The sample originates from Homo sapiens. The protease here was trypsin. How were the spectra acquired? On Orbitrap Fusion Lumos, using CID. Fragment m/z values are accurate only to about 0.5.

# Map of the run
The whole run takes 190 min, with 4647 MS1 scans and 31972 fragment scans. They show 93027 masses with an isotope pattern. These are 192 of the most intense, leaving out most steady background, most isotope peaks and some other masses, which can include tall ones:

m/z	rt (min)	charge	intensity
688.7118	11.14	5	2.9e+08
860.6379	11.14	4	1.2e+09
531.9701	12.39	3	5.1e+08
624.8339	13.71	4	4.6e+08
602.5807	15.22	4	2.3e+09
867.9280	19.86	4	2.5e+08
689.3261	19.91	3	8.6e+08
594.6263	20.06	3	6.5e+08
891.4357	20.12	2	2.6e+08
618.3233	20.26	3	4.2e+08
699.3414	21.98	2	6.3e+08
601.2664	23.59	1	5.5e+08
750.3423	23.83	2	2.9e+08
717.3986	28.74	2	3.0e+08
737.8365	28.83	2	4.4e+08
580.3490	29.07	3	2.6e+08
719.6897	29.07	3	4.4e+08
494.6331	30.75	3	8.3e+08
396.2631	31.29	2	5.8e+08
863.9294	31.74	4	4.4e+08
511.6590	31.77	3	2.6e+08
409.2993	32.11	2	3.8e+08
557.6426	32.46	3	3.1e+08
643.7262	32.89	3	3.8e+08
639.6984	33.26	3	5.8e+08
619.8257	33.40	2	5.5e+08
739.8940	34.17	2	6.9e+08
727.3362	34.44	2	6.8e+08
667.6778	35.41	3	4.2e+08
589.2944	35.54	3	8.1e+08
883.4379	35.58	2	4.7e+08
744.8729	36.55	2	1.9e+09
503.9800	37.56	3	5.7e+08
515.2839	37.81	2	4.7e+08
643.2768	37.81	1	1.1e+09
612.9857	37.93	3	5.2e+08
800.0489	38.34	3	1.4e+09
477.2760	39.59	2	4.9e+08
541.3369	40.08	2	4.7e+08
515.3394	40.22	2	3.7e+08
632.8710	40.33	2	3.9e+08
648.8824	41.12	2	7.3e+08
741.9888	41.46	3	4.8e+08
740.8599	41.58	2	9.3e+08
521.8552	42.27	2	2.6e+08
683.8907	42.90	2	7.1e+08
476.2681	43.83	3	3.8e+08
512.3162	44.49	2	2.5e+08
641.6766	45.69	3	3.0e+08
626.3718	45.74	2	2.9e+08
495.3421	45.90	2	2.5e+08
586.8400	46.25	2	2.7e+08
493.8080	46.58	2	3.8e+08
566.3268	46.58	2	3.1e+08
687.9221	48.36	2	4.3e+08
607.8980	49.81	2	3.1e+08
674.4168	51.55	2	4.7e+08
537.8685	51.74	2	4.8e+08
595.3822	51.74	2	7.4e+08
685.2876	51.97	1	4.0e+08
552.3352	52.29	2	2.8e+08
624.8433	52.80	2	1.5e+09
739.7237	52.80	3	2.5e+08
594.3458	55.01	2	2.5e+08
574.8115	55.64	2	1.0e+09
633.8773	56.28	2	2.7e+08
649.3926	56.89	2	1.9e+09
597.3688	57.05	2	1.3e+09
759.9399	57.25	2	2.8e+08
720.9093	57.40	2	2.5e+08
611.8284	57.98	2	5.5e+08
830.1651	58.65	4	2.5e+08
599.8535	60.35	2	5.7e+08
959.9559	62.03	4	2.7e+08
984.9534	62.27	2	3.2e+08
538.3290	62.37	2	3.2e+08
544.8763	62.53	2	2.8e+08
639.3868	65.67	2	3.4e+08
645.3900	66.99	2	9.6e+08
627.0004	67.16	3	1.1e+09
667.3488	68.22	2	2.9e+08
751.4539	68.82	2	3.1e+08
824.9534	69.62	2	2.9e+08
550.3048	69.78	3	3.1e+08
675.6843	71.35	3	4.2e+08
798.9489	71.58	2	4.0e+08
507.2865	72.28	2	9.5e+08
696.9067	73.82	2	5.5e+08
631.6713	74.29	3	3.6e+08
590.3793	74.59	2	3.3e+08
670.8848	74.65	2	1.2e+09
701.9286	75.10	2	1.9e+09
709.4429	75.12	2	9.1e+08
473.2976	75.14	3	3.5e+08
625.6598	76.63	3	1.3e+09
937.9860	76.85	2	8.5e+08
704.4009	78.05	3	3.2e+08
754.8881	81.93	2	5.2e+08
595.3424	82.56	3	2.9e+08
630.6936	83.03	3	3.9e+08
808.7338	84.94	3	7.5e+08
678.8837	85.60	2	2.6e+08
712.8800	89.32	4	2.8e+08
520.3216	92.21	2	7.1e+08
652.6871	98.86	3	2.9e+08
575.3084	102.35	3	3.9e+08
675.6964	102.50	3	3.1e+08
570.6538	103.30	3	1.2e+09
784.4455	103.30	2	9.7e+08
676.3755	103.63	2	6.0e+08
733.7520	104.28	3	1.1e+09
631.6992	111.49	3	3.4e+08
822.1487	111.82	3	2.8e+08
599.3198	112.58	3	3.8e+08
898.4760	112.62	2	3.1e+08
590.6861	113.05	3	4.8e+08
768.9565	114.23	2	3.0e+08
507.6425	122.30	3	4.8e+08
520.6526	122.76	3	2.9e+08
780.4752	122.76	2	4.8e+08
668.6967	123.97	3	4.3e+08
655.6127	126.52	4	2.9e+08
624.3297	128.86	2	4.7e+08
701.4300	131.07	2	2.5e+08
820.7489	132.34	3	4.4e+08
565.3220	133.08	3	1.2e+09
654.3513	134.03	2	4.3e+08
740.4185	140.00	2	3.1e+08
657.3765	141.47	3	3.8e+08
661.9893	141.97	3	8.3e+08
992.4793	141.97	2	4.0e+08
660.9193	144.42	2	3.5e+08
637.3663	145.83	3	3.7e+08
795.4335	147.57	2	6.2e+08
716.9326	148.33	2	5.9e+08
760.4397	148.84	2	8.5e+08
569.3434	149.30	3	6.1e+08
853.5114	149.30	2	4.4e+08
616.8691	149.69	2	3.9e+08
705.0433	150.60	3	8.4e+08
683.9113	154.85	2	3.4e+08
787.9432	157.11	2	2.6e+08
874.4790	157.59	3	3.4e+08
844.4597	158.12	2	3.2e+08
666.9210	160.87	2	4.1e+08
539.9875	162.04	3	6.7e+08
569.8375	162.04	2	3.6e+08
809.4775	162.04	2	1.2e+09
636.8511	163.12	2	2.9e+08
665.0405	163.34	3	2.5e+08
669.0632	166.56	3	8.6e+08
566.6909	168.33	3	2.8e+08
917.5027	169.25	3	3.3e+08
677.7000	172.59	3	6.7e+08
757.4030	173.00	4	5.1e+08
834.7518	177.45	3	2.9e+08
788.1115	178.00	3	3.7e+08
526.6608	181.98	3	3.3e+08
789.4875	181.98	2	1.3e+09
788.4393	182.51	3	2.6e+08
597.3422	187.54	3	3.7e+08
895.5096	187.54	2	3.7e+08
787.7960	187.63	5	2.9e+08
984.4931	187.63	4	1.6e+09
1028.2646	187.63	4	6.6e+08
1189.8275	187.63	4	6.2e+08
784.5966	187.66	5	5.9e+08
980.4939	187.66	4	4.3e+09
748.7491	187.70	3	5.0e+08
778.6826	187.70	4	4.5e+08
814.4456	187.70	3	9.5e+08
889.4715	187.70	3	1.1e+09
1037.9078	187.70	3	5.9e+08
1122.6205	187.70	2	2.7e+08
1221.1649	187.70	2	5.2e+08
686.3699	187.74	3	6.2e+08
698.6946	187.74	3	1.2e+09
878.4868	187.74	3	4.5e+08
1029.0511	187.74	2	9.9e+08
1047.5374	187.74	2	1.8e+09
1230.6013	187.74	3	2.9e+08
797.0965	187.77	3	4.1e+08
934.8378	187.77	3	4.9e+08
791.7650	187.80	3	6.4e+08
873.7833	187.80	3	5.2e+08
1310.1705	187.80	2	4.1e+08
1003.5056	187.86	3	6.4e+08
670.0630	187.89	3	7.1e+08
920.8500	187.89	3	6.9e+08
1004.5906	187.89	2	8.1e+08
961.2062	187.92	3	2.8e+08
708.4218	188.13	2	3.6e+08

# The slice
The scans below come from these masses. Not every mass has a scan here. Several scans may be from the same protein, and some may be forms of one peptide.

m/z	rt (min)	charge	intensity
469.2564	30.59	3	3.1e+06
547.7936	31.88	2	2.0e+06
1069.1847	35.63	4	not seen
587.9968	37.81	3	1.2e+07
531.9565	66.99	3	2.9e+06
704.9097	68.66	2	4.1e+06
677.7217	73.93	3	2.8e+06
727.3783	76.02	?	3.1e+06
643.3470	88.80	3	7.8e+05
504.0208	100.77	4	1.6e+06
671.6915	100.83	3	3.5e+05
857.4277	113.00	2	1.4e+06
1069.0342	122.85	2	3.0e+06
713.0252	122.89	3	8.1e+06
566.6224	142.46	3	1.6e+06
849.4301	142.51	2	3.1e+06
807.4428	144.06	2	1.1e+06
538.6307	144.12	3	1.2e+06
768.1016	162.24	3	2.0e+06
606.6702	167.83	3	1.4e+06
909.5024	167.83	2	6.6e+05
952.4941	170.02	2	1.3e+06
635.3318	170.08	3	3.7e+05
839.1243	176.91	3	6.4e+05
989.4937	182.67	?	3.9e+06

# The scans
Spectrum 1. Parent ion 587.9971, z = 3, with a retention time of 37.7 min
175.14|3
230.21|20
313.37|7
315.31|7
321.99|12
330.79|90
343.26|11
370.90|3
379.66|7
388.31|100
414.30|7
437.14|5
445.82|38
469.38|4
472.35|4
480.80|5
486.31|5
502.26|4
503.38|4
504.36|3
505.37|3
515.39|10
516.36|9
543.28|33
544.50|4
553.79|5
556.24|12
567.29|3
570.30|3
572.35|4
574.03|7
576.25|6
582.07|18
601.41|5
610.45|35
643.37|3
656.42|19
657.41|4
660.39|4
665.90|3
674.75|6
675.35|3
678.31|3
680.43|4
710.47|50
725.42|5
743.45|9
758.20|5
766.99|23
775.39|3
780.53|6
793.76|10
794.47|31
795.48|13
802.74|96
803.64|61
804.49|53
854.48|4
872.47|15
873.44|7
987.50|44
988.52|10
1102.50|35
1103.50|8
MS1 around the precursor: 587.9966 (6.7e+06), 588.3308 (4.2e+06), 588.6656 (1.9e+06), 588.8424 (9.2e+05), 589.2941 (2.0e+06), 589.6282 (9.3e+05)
Top candidate: (+229.16)-LWMVLN(+0.98)TVM(+15.99)PRR, probability 0.99
From: Integrator complex subunit 2 (INTS2, Q9H0H0)
Fragment assignments:
175.14 y1+
775.39 y6+
388.31 y6++
445.82 y7++
502.26 y8++
1102.50 y9+
710.47 y11++
343.26 b1+
660.39 b3+
330.79 b3++
872.47 b5+
987.50 b6+
794.47 b11++
854.48 b5-H2O+
315.31 a1+
582.07 precursor-H2O+++
873.44 b5+ isotope
988.52 b6+ isotope
1103.50 y9+ isotope

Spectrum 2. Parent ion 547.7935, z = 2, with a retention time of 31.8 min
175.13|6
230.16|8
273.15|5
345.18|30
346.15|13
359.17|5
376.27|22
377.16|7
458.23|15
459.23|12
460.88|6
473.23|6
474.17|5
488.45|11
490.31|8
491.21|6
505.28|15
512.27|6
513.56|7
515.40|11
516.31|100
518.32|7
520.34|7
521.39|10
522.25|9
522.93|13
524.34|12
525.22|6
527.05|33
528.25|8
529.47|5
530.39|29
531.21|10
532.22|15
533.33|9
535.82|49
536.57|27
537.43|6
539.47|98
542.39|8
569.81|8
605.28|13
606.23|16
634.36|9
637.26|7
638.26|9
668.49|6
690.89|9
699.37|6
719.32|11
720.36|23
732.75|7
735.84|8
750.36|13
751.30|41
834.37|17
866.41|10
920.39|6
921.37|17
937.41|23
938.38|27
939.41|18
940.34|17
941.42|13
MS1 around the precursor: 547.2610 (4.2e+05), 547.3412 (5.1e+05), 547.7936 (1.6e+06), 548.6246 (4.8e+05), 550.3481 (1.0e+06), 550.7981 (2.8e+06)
Top candidate: (+229.16)-DLFNNSR, probability 0.98
From: Nucleus accumbens-associated protein 1 (NACC1, Q96RE7)
Fragment assignments:
175.13 y1+
376.27 y3+
490.31 y4+
637.26 y5+
750.36 y6+
345.18 b1+
458.23 b2+
605.28 b3+
719.32 b4+
920.39 b6+
359.17 y3-NH3+
473.23 y4-NH3+
377.16 y3+ isotope

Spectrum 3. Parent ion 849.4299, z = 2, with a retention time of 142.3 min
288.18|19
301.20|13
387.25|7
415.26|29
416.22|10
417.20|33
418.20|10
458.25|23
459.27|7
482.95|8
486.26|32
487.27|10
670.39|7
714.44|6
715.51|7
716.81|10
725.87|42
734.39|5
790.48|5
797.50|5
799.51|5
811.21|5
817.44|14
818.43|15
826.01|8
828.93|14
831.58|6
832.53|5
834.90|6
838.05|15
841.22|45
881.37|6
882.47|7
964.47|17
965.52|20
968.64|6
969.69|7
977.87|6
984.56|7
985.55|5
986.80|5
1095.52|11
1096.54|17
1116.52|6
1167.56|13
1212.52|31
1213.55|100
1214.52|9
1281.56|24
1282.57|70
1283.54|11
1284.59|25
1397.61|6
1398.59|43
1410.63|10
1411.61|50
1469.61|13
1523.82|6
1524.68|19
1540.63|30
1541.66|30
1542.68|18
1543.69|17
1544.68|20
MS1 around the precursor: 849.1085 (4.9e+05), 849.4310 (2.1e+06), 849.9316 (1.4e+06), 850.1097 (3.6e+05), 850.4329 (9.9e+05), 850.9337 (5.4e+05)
Top candidate: (+229.16)-ANAPSFFMADELR, probability 0.99
From: PAN2-PAN3 deadenylation complex subunit PAN3 (PAN3, Q58A45)
Fragment assignments:
288.18 y2+
417.20 y3+
734.39 y6+
881.37 y7+
1212.52 y10+
1283.54 y11+
1397.61 y12+
301.20 b1+
415.26 b2+
486.26 b3+
670.39 b5+
817.44 b6+
964.47 b7+
1095.52 b8+
1281.56 b10+
1410.63 b11+
1523.82 b12+
799.51 b6-H2O+
387.25 a2+
458.25 a3+
841.22 precursor-NH3++
416.22 b2+ isotope
418.20 y3+ isotope
487.27 b3+ isotope

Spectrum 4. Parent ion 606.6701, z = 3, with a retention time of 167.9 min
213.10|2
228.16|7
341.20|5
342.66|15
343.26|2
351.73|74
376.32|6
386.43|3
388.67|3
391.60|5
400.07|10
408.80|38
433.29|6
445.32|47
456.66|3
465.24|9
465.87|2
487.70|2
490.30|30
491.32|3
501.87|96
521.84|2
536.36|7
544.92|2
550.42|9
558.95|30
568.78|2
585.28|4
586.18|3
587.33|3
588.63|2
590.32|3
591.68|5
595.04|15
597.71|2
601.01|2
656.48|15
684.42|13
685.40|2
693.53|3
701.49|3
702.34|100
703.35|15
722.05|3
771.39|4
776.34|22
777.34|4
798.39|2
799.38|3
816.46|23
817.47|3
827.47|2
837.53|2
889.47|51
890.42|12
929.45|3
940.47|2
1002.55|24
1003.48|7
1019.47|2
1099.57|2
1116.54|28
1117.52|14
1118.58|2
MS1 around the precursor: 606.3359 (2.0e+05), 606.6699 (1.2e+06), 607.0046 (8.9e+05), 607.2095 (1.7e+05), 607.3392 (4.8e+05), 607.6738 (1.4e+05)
Top candidate: (+229.16)-SSWWIINPDGGK(+229.16), probability 0.99
From: Forkhead box protein O3 (FOXO3, O43524)
Fragment assignments:
433.29 y2+
490.30 y3+
702.34 y5+
351.73 y5++
816.46 y6+
408.80 y6++
929.45 y7+
465.24 y7++
521.84 y8++
590.32 b3+
776.34 b4+
889.47 b5+
445.32 b5++
1002.55 b6+
501.87 b6++
1116.54 b7+
558.95 b7++
693.53 b10++
722.05 b11++
799.38 y6-NH3+
684.42 y5-H2O+ or b10-H2O++
491.32 y3+ isotope
703.35 y5+ isotope
777.34 b4+ isotope
817.47 y6+ isotope
890.42 b5+ isotope
1003.48 b6+ isotope
1117.52 b7+ isotope

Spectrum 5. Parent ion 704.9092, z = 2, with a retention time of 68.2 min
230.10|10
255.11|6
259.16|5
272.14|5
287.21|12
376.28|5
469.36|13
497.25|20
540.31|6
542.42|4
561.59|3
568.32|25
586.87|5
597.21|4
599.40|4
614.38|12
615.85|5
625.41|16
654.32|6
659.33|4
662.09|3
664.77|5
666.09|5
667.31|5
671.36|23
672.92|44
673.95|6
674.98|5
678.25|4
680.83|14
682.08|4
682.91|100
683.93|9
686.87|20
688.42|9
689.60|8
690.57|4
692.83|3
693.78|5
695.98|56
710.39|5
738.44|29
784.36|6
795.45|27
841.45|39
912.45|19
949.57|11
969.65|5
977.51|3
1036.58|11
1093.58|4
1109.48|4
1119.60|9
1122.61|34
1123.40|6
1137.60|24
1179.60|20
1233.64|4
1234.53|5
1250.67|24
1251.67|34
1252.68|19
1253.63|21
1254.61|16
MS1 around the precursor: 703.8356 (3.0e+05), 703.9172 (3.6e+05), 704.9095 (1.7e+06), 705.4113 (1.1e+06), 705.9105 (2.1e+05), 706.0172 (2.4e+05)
Top candidate: (+229.16)-GPLAGLGPGSTPR, probability 0.99
From: Nuclear pore complex protein Nup133 (NUP133, Q8WUM0)
Fragment assignments:
272.14 y2+
614.38 y6+
671.36 y7+
784.36 y8+
841.45 y9+
912.45 y10+
1122.61 y12+
287.21 b1+
497.25 b3+
568.32 b4+
625.41 b5+
738.44 b6+
795.45 b7+
949.57 b9+
1036.58 b10+
1137.60 b11+
1234.53 b12+
255.11 y2-NH3+
654.32 y7-NH3+
1119.60 b11-H2O+
259.16 a1+
469.36 a3+
540.31 a4+
695.98 precursor-H2O++

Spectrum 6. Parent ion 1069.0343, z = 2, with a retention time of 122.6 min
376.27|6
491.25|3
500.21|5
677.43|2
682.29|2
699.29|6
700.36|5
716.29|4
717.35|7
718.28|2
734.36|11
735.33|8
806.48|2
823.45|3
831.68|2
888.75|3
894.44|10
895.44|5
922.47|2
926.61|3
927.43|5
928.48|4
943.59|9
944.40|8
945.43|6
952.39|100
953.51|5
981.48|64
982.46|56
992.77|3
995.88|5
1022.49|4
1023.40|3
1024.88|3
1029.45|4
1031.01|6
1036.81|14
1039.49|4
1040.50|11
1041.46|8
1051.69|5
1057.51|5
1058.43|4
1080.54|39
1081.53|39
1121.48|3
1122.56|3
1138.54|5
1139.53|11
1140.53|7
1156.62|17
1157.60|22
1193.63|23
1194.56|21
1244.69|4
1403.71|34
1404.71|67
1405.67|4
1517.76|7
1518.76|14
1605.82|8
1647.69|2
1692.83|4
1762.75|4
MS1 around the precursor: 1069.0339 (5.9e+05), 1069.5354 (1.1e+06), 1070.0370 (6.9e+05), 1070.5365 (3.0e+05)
Top candidate: FSPNSSNPIIVSC(+57.02)GWDK(+229.16), probability 0.99
From: Small ribosomal subunit protein RACK1 (RACK1, P63244)
Fragment assignments:
376.27 y1+
491.25 y2+
677.43 y3+
894.44 y5+
981.48 y6+
1080.54 y7+
1193.63 y8+
1403.71 y10+
1517.76 y11+
952.39 y15++
1057.51 b10+
1156.62 b11+
716.29 b7-H2O+
927.43 b9-NH3+
1039.49 b10-H2O+
1040.50 b10-NH3+
1138.54 b11-H2O+
1139.53 b11-NH3+
734.36 b7+ or y4+
895.44 y5+ isotope
1041.46 b10-NH3+ isotope
1140.53 b11-NH3+ isotope
1194.56 y8+ isotope

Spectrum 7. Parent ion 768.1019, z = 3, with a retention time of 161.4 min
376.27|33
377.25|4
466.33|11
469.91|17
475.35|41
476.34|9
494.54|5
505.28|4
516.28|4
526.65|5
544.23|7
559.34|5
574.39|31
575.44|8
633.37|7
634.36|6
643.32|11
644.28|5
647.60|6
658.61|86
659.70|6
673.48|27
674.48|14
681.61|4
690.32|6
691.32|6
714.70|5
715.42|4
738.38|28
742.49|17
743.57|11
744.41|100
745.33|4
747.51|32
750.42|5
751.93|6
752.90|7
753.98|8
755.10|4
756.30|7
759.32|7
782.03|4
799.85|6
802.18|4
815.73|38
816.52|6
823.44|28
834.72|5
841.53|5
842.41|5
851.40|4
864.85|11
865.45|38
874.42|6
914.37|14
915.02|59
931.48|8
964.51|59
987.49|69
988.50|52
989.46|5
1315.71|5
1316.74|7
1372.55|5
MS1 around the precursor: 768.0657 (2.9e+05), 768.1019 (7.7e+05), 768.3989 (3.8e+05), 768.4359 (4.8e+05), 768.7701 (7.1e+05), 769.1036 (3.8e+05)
Top candidate: (+229.16)-NELC(+57.02)QLPPEGYVVVVK(+229.16), probability 0.90
From: Protein-tyrosine kinase 2-beta (PTK2B, Q14289)
Fragment assignments:
376.27 y1+
475.35 y2+
574.39 y3+
673.48 y4+
1315.71 y10+
658.61 y10++
874.42 b5+
987.49 b6+
815.73 b12++
864.85 b13++
914.37 b14++
964.51 b15++
377.25 y1+ isotope
476.34 y2+ isotope
575.44 y3+ isotope
674.48 y4+ isotope
988.50 b6+ isotope

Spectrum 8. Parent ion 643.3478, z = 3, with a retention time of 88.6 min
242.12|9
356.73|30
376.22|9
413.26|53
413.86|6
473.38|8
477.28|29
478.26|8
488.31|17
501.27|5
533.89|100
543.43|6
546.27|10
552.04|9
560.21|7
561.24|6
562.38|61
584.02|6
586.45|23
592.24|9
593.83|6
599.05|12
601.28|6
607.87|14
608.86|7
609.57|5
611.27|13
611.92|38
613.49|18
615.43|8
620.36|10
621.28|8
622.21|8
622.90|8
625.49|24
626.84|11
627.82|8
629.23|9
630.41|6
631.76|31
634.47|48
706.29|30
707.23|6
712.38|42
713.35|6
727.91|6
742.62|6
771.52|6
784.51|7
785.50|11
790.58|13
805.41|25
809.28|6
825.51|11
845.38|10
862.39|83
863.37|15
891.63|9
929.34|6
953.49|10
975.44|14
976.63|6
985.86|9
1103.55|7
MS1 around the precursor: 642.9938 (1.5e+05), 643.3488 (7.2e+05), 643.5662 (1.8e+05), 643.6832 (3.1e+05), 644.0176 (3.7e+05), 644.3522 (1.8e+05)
Top candidate: (+229.16)-SC(+57.02)GPPPQLSNGEVK(+229.16), probability 0.35
From: Complement factor H-related protein 5 (CFHR5, Q9BXR6), if the peptide is right
Fragment assignments:
376.22 y1+
862.39 y6+
975.44 y7+
488.31 y7++
1103.55 y8+
825.51 b6+
413.26 b6++
953.49 b7+
533.89 b8++
634.47 b10++
586.45 y3-H2O+
845.38 y6-NH3+
543.43 y8-H2O++
625.49 b10-H2O++
477.28 b2+ or b7++
863.37 y6+ isotope
976.63 y7+ isotope

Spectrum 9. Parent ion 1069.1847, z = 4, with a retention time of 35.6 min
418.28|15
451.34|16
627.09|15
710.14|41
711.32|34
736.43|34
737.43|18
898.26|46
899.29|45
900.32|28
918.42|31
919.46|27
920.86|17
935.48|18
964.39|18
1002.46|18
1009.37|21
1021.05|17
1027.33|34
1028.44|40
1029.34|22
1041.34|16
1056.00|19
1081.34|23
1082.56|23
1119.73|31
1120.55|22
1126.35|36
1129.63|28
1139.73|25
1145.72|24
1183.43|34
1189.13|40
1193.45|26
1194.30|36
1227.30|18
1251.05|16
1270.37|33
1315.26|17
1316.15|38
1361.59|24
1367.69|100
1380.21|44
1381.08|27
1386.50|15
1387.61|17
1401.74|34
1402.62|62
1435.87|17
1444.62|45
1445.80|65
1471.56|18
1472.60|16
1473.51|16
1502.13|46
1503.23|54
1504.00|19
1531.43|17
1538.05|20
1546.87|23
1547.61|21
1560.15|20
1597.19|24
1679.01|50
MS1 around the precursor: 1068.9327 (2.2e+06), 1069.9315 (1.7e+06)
Top candidate: (+229.16)-TSPGTSSAYTSDSPGSYHNEEDEEEDGGEEGMDEQYR picked at isotope +2, probability 0.75; (+229.16)-TSPGTSSAYTSDSPGSYHN(+0.98)EEDEEEDGGEEGMDEQYR picked at isotope +1, probability 0.15
From: Nucleus accumbens-associated protein 1 (NACC1, Q96RE7)
Fragment assignments for the leading candidate:
710.14 y5+
898.26 y7+
1027.33 y8+
1270.37 y11+
1444.62 y25++
1502.13 y26++
418.28 b2+
918.42 b8+
1081.34 b9+
1471.56 b13+
736.43 b13++
1193.45 b21++
1315.26 b23++
1472.60 b13+ isotope

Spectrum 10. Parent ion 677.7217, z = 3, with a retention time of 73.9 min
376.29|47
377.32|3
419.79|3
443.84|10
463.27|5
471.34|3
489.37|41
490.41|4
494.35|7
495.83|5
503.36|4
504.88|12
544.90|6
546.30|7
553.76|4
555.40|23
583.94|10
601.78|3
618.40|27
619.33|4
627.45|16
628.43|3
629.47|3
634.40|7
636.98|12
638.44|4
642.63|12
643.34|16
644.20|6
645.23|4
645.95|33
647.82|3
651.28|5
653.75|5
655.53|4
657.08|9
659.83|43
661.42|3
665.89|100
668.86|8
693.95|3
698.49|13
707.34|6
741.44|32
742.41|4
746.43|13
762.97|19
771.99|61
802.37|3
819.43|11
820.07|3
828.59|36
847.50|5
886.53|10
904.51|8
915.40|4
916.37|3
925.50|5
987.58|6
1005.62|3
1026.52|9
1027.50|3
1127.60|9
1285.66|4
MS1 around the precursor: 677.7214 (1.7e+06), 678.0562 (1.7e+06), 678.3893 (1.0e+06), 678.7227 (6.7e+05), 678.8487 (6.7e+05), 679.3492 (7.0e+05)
Top candidate: (+229.16)-QLGVNPSTTGTQELK(+229.16), probability 0.99
From: Bifunctional polynucleotide phosphatase/kinase (PNKP, Q96T60)
Fragment assignments:
376.29 y1+
489.37 y2+
618.40 y3+
746.43 y4+
847.50 y5+
904.51 y6+
1005.62 y7+
503.36 y7++
553.76 y8++
645.95 y10++
627.45 b4+
741.44 b5+
925.50 b7+
463.27 b7++
1026.52 b8+
1127.60 b9+
1285.66 b11+
643.34 b11++
707.34 b12++
771.99 b13++
828.59 b14++
886.53 y6-H2O+
987.58 y7-H2O+
636.98 y10-H2O++
504.88 b8-H2O++
555.40 b9-H2O++
583.94 b10-H2O++
634.40 b11-H2O++
698.49 b12-H2O++
762.97 b13-H2O++
819.43 b14-H2O++
377.32 y1+ isotope
490.41 y2+ isotope
619.33 y3+ isotope
628.43 b4+ isotope
742.41 b5+ isotope
1027.50 b8+ isotope

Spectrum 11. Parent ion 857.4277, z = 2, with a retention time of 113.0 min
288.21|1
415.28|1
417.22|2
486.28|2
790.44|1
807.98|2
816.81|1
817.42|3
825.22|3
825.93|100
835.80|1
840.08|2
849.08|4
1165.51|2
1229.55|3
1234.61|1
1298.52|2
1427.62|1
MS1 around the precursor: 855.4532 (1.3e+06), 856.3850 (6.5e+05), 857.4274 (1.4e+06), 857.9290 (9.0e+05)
Relative to scan 3, the neutral mass is about 16.00 Da heavier. The peaks in common include that scan's b2+, b3+, b6+, y2+ and y3+.
Top candidate: (+229.16)-ANAPSFFM(+15.99)ADELR, probability 0.90
From: PAN2-PAN3 deadenylation complex subunit PAN3 (PAN3, Q58A45)
Fragment assignments:
288.21 y2+
417.22 y3+
415.28 b2+
486.28 b3+
817.42 b6+
1165.51 b9-NH3+

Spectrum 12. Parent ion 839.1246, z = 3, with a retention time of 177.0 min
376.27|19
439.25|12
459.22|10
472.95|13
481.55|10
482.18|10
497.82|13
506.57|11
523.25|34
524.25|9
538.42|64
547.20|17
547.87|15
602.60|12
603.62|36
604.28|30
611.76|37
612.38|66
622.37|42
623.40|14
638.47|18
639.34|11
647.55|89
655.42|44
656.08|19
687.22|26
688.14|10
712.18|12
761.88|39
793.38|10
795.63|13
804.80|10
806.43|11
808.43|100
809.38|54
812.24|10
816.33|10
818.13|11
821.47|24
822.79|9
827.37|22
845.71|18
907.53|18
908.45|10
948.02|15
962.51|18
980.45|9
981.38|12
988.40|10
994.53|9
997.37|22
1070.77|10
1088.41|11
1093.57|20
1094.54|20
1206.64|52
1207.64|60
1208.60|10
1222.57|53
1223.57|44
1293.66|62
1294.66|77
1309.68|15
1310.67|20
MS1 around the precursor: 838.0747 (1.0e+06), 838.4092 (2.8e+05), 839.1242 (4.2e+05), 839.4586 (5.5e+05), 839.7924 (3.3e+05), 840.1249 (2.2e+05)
Top candidate: (+229.16)-VVSQYSSLLSPMSVN(+0.98)AVM(+15.99)K(+229.16), probability 0.95
From: T-complex protein 1 subunit delta (CCT4, P50991)
Fragment assignments:
376.27 y1+
523.25 y2+
622.37 y3+
808.43 y5+
907.53 y6+
994.53 y7+
497.82 y7++
1222.57 y9+
611.76 y9++
1309.68 y10+
655.42 y10++
712.18 y11++
812.24 y13++
1094.54 y18++
806.43 b5+
980.45 b7+
1093.57 b8+
1206.64 b9+
603.62 b9++
1293.66 b10+
647.55 b10++
761.88 b12++
804.80 b13++
1070.77 b18++
962.51 b7-H2O+
638.47 b10-H2O++
524.25 y2+ isotope
623.40 y3+ isotope
809.38 y5+ isotope
908.45 y6+ isotope
1223.57 y9+ isotope

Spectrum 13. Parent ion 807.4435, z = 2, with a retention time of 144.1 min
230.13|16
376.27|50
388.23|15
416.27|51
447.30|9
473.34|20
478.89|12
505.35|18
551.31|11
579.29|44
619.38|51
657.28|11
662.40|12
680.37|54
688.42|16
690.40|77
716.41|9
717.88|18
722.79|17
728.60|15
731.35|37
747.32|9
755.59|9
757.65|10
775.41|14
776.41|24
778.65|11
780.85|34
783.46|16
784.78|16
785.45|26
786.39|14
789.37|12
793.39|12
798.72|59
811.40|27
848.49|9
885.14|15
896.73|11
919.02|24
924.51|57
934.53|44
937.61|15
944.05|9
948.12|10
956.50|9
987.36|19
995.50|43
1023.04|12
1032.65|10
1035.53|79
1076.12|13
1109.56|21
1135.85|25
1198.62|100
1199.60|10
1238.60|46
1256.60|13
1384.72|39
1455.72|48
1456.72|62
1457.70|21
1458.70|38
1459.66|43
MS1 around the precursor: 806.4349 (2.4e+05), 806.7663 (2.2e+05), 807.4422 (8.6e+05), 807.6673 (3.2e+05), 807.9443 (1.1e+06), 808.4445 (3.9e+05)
Top candidate: (+229.16)-WYTMLANEK(+229.16), probability 0.99
From: SPRY domain-containing protein 4 (SPRYD4, Q8WW59)
Fragment assignments:
376.27 y1+
505.35 y2+
619.38 y3+
690.40 y4+
934.53 y6+
1035.53 y7+
1198.62 y8+
416.27 b1+
579.29 b2+
680.37 b3+
811.40 b4+
924.51 b5+
995.50 b6+
1109.56 b7+
1238.60 b8+
785.45 y5-H2O+
662.40 b3-H2O+
793.39 b4-H2O+
388.23 a1+
551.31 a2+
798.72 precursor-H2O++
786.39 y5-H2O+ isotope
1199.60 y8+ isotope

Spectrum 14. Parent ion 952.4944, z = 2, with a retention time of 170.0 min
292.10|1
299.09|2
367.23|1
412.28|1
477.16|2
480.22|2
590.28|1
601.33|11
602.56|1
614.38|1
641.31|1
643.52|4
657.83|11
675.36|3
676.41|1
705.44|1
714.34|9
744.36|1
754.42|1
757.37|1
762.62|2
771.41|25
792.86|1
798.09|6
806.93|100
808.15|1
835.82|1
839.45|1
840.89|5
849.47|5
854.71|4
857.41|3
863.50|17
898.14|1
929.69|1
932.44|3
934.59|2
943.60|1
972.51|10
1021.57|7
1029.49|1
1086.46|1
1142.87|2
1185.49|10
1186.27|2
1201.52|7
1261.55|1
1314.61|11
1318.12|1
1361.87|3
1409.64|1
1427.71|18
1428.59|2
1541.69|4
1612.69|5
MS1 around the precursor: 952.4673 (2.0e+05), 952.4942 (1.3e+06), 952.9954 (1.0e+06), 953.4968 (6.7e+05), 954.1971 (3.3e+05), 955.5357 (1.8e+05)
Top candidate: (+229.16)-HLYTLDGGDIINALC(+57.02), probability 0.99
From: Small ribosomal subunit protein RACK1 (RACK1, P63244)
Fragment assignments:
292.10 y2+
477.16 y4+
932.44 y9+
744.36 b4+
972.51 b6+
1086.46 b8+
1201.52 b9+
601.33 b9++
1314.61 b10+
657.83 b10++
1427.71 b11+
714.34 b11++
1541.69 b12+
771.41 b12++
1612.69 b13+
806.93 b13++
863.50 b14++
839.45 b5-H2O+
1409.64 b11-H2O+
1428.59 b11+ isotope

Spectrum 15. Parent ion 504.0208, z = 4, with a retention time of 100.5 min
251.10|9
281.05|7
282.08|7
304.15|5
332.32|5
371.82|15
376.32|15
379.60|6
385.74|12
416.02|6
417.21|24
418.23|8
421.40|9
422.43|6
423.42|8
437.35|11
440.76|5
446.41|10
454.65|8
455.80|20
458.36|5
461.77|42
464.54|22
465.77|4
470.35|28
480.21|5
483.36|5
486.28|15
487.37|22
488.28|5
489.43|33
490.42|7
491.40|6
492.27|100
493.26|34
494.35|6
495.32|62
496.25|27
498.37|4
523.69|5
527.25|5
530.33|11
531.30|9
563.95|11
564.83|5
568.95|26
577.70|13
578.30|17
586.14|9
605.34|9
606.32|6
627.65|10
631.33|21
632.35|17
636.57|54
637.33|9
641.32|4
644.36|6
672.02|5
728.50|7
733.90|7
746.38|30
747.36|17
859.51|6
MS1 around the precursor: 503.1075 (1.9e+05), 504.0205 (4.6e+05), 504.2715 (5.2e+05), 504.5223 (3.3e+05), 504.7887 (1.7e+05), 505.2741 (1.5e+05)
Top candidate: (+229.16)-FDLHTSSHLDTLLER, probability 0.99
From: Serine/threonine-protein phosphatase 6 regulatory subunit 1 (PPP6R1, Q9UPN7)
Fragment assignments:
304.15 y2+
417.21 y3+
530.33 y4+
631.33 y5+
746.38 y6+
859.51 y7+
586.14 y10++
636.57 y11++
492.27 b2+
605.34 b3+
371.82 b4++
577.70 b8++
461.77 b10+++
495.32 b11+++
421.40 y7-H2O++
568.95 b8-H2O++
418.23 y3+ isotope
493.26 b2+ isotope
747.36 y6+ isotope

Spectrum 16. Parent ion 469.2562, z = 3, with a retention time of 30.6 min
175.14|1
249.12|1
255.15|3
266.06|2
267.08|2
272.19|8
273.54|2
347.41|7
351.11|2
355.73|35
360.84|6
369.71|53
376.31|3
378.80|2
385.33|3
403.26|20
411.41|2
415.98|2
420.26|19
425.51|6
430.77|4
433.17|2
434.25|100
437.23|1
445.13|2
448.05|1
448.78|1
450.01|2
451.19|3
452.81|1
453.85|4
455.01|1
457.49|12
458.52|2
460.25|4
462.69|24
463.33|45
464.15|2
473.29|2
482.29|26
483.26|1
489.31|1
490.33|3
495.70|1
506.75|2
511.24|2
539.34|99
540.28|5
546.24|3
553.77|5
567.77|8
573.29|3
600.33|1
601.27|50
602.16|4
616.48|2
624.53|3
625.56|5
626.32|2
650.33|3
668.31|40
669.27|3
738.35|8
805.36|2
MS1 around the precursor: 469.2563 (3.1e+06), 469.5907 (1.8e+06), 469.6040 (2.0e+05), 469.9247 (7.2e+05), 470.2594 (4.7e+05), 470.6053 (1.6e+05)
Top candidate: (+229.16)-WGQHEGPLPR, probability 0.99
From: PAN2-PAN3 deadenylation complex subunit PAN3 (PAN3, Q58A45)
Fragment assignments:
272.19 y2+
385.33 y3+
482.29 y4+
539.34 y5+
668.31 y6+
403.26 y7++
601.27 b3+
738.35 b4+
369.71 b4++
434.25 b5++
462.69 b6++
567.77 b8++
255.15 y2-NH3+
650.33 y6-H2O+
573.29 a3+
483.26 y4+ isotope
540.28 y5+ isotope
602.16 b3+ isotope
669.27 y6+ isotope

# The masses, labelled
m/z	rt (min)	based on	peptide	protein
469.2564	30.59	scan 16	(+229.16)-WGQHEGPLPR	PAN3
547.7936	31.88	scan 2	(+229.16)-DLFNNSR	NACC1
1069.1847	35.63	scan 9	(+229.16)-TSPGTSSAYTSDSPGSYHNEEDEEEDGGEEGMDEQYR picked at isotope +2 (uncertain)	NACC1
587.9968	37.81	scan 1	(+229.16)-LWMVLN(+0.98)TVM(+15.99)PRR	INTS2
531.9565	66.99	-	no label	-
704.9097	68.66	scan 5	(+229.16)-GPLAGLGPGSTPR	NUP133
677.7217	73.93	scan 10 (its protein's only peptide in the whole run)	(+229.16)-QLGVNPSTTGTQELK(+229.16)	PNKP (rests on one peptide)
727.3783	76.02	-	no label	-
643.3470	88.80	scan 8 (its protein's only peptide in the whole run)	(+229.16)-SC(+57.02)GPPPQLSNGEVK(+229.16) (only a guess)	CFHR5, if the peptide is right (rests on one peptide)
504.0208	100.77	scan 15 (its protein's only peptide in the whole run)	(+229.16)-FDLHTSSHLDTLLER	PPP6R1 (rests on one peptide)
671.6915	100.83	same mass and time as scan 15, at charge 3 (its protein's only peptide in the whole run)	(+229.16)-FDLHTSSHLDTLLER	PPP6R1 (rests on one peptide)
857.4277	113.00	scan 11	(+229.16)-ANAPSFFM(+15.99)ADELR	PAN3
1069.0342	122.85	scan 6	FSPNSSNPIIVSC(+57.02)GWDK(+229.16)	RACK1
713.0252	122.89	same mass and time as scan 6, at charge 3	FSPNSSNPIIVSC(+57.02)GWDK(+229.16)	RACK1
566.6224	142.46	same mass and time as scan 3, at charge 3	(+229.16)-ANAPSFFMADELR	PAN3
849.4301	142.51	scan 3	(+229.16)-ANAPSFFMADELR	PAN3
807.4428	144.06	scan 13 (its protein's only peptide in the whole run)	(+229.16)-WYTMLANEK(+229.16)	SPRYD4 (rests on one peptide)
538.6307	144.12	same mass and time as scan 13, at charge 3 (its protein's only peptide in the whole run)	(+229.16)-WYTMLANEK(+229.16)	SPRYD4 (rests on one peptide)
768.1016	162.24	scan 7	(+229.16)-NELC(+57.02)QLPPEGYVVVVK(+229.16)	PTK2B
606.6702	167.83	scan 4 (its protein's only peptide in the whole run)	(+229.16)-SSWWIINPDGGK(+229.16)	FOXO3 (rests on one peptide)
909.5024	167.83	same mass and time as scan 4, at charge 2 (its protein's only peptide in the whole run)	(+229.16)-SSWWIINPDGGK(+229.16)	FOXO3 (rests on one peptide)
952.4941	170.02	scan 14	(+229.16)-HLYTLDGGDIINALC(+57.02)	RACK1
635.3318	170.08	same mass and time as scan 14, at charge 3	(+229.16)-HLYTLDGGDIINALC(+57.02)	RACK1
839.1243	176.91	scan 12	(+229.16)-VVSQYSSLLSPMSVN(+0.98)AVM(+15.99)K(+229.16)	CCT4
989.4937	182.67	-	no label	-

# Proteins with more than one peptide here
- Scans 2 and 9: 2 peptides of Nucleus accumbens-associated protein 1 (NACC1, Q96RE7). These scans cover residues 57-63 and 262-298 of its 527 residues.
- Scans 3, 11 and 16: 2 peptides of PAN2-PAN3 deadenylation complex subunit PAN3 (PAN3, Q58A45). These scans cover residues 438-450 and 597-606 of its 887 residues.
- Scans 6 and 14: 2 peptides of Small ribosomal subunit protein RACK1 (RACK1, P63244). These scans cover residues 156-172 and 226-240 of its 317 residues.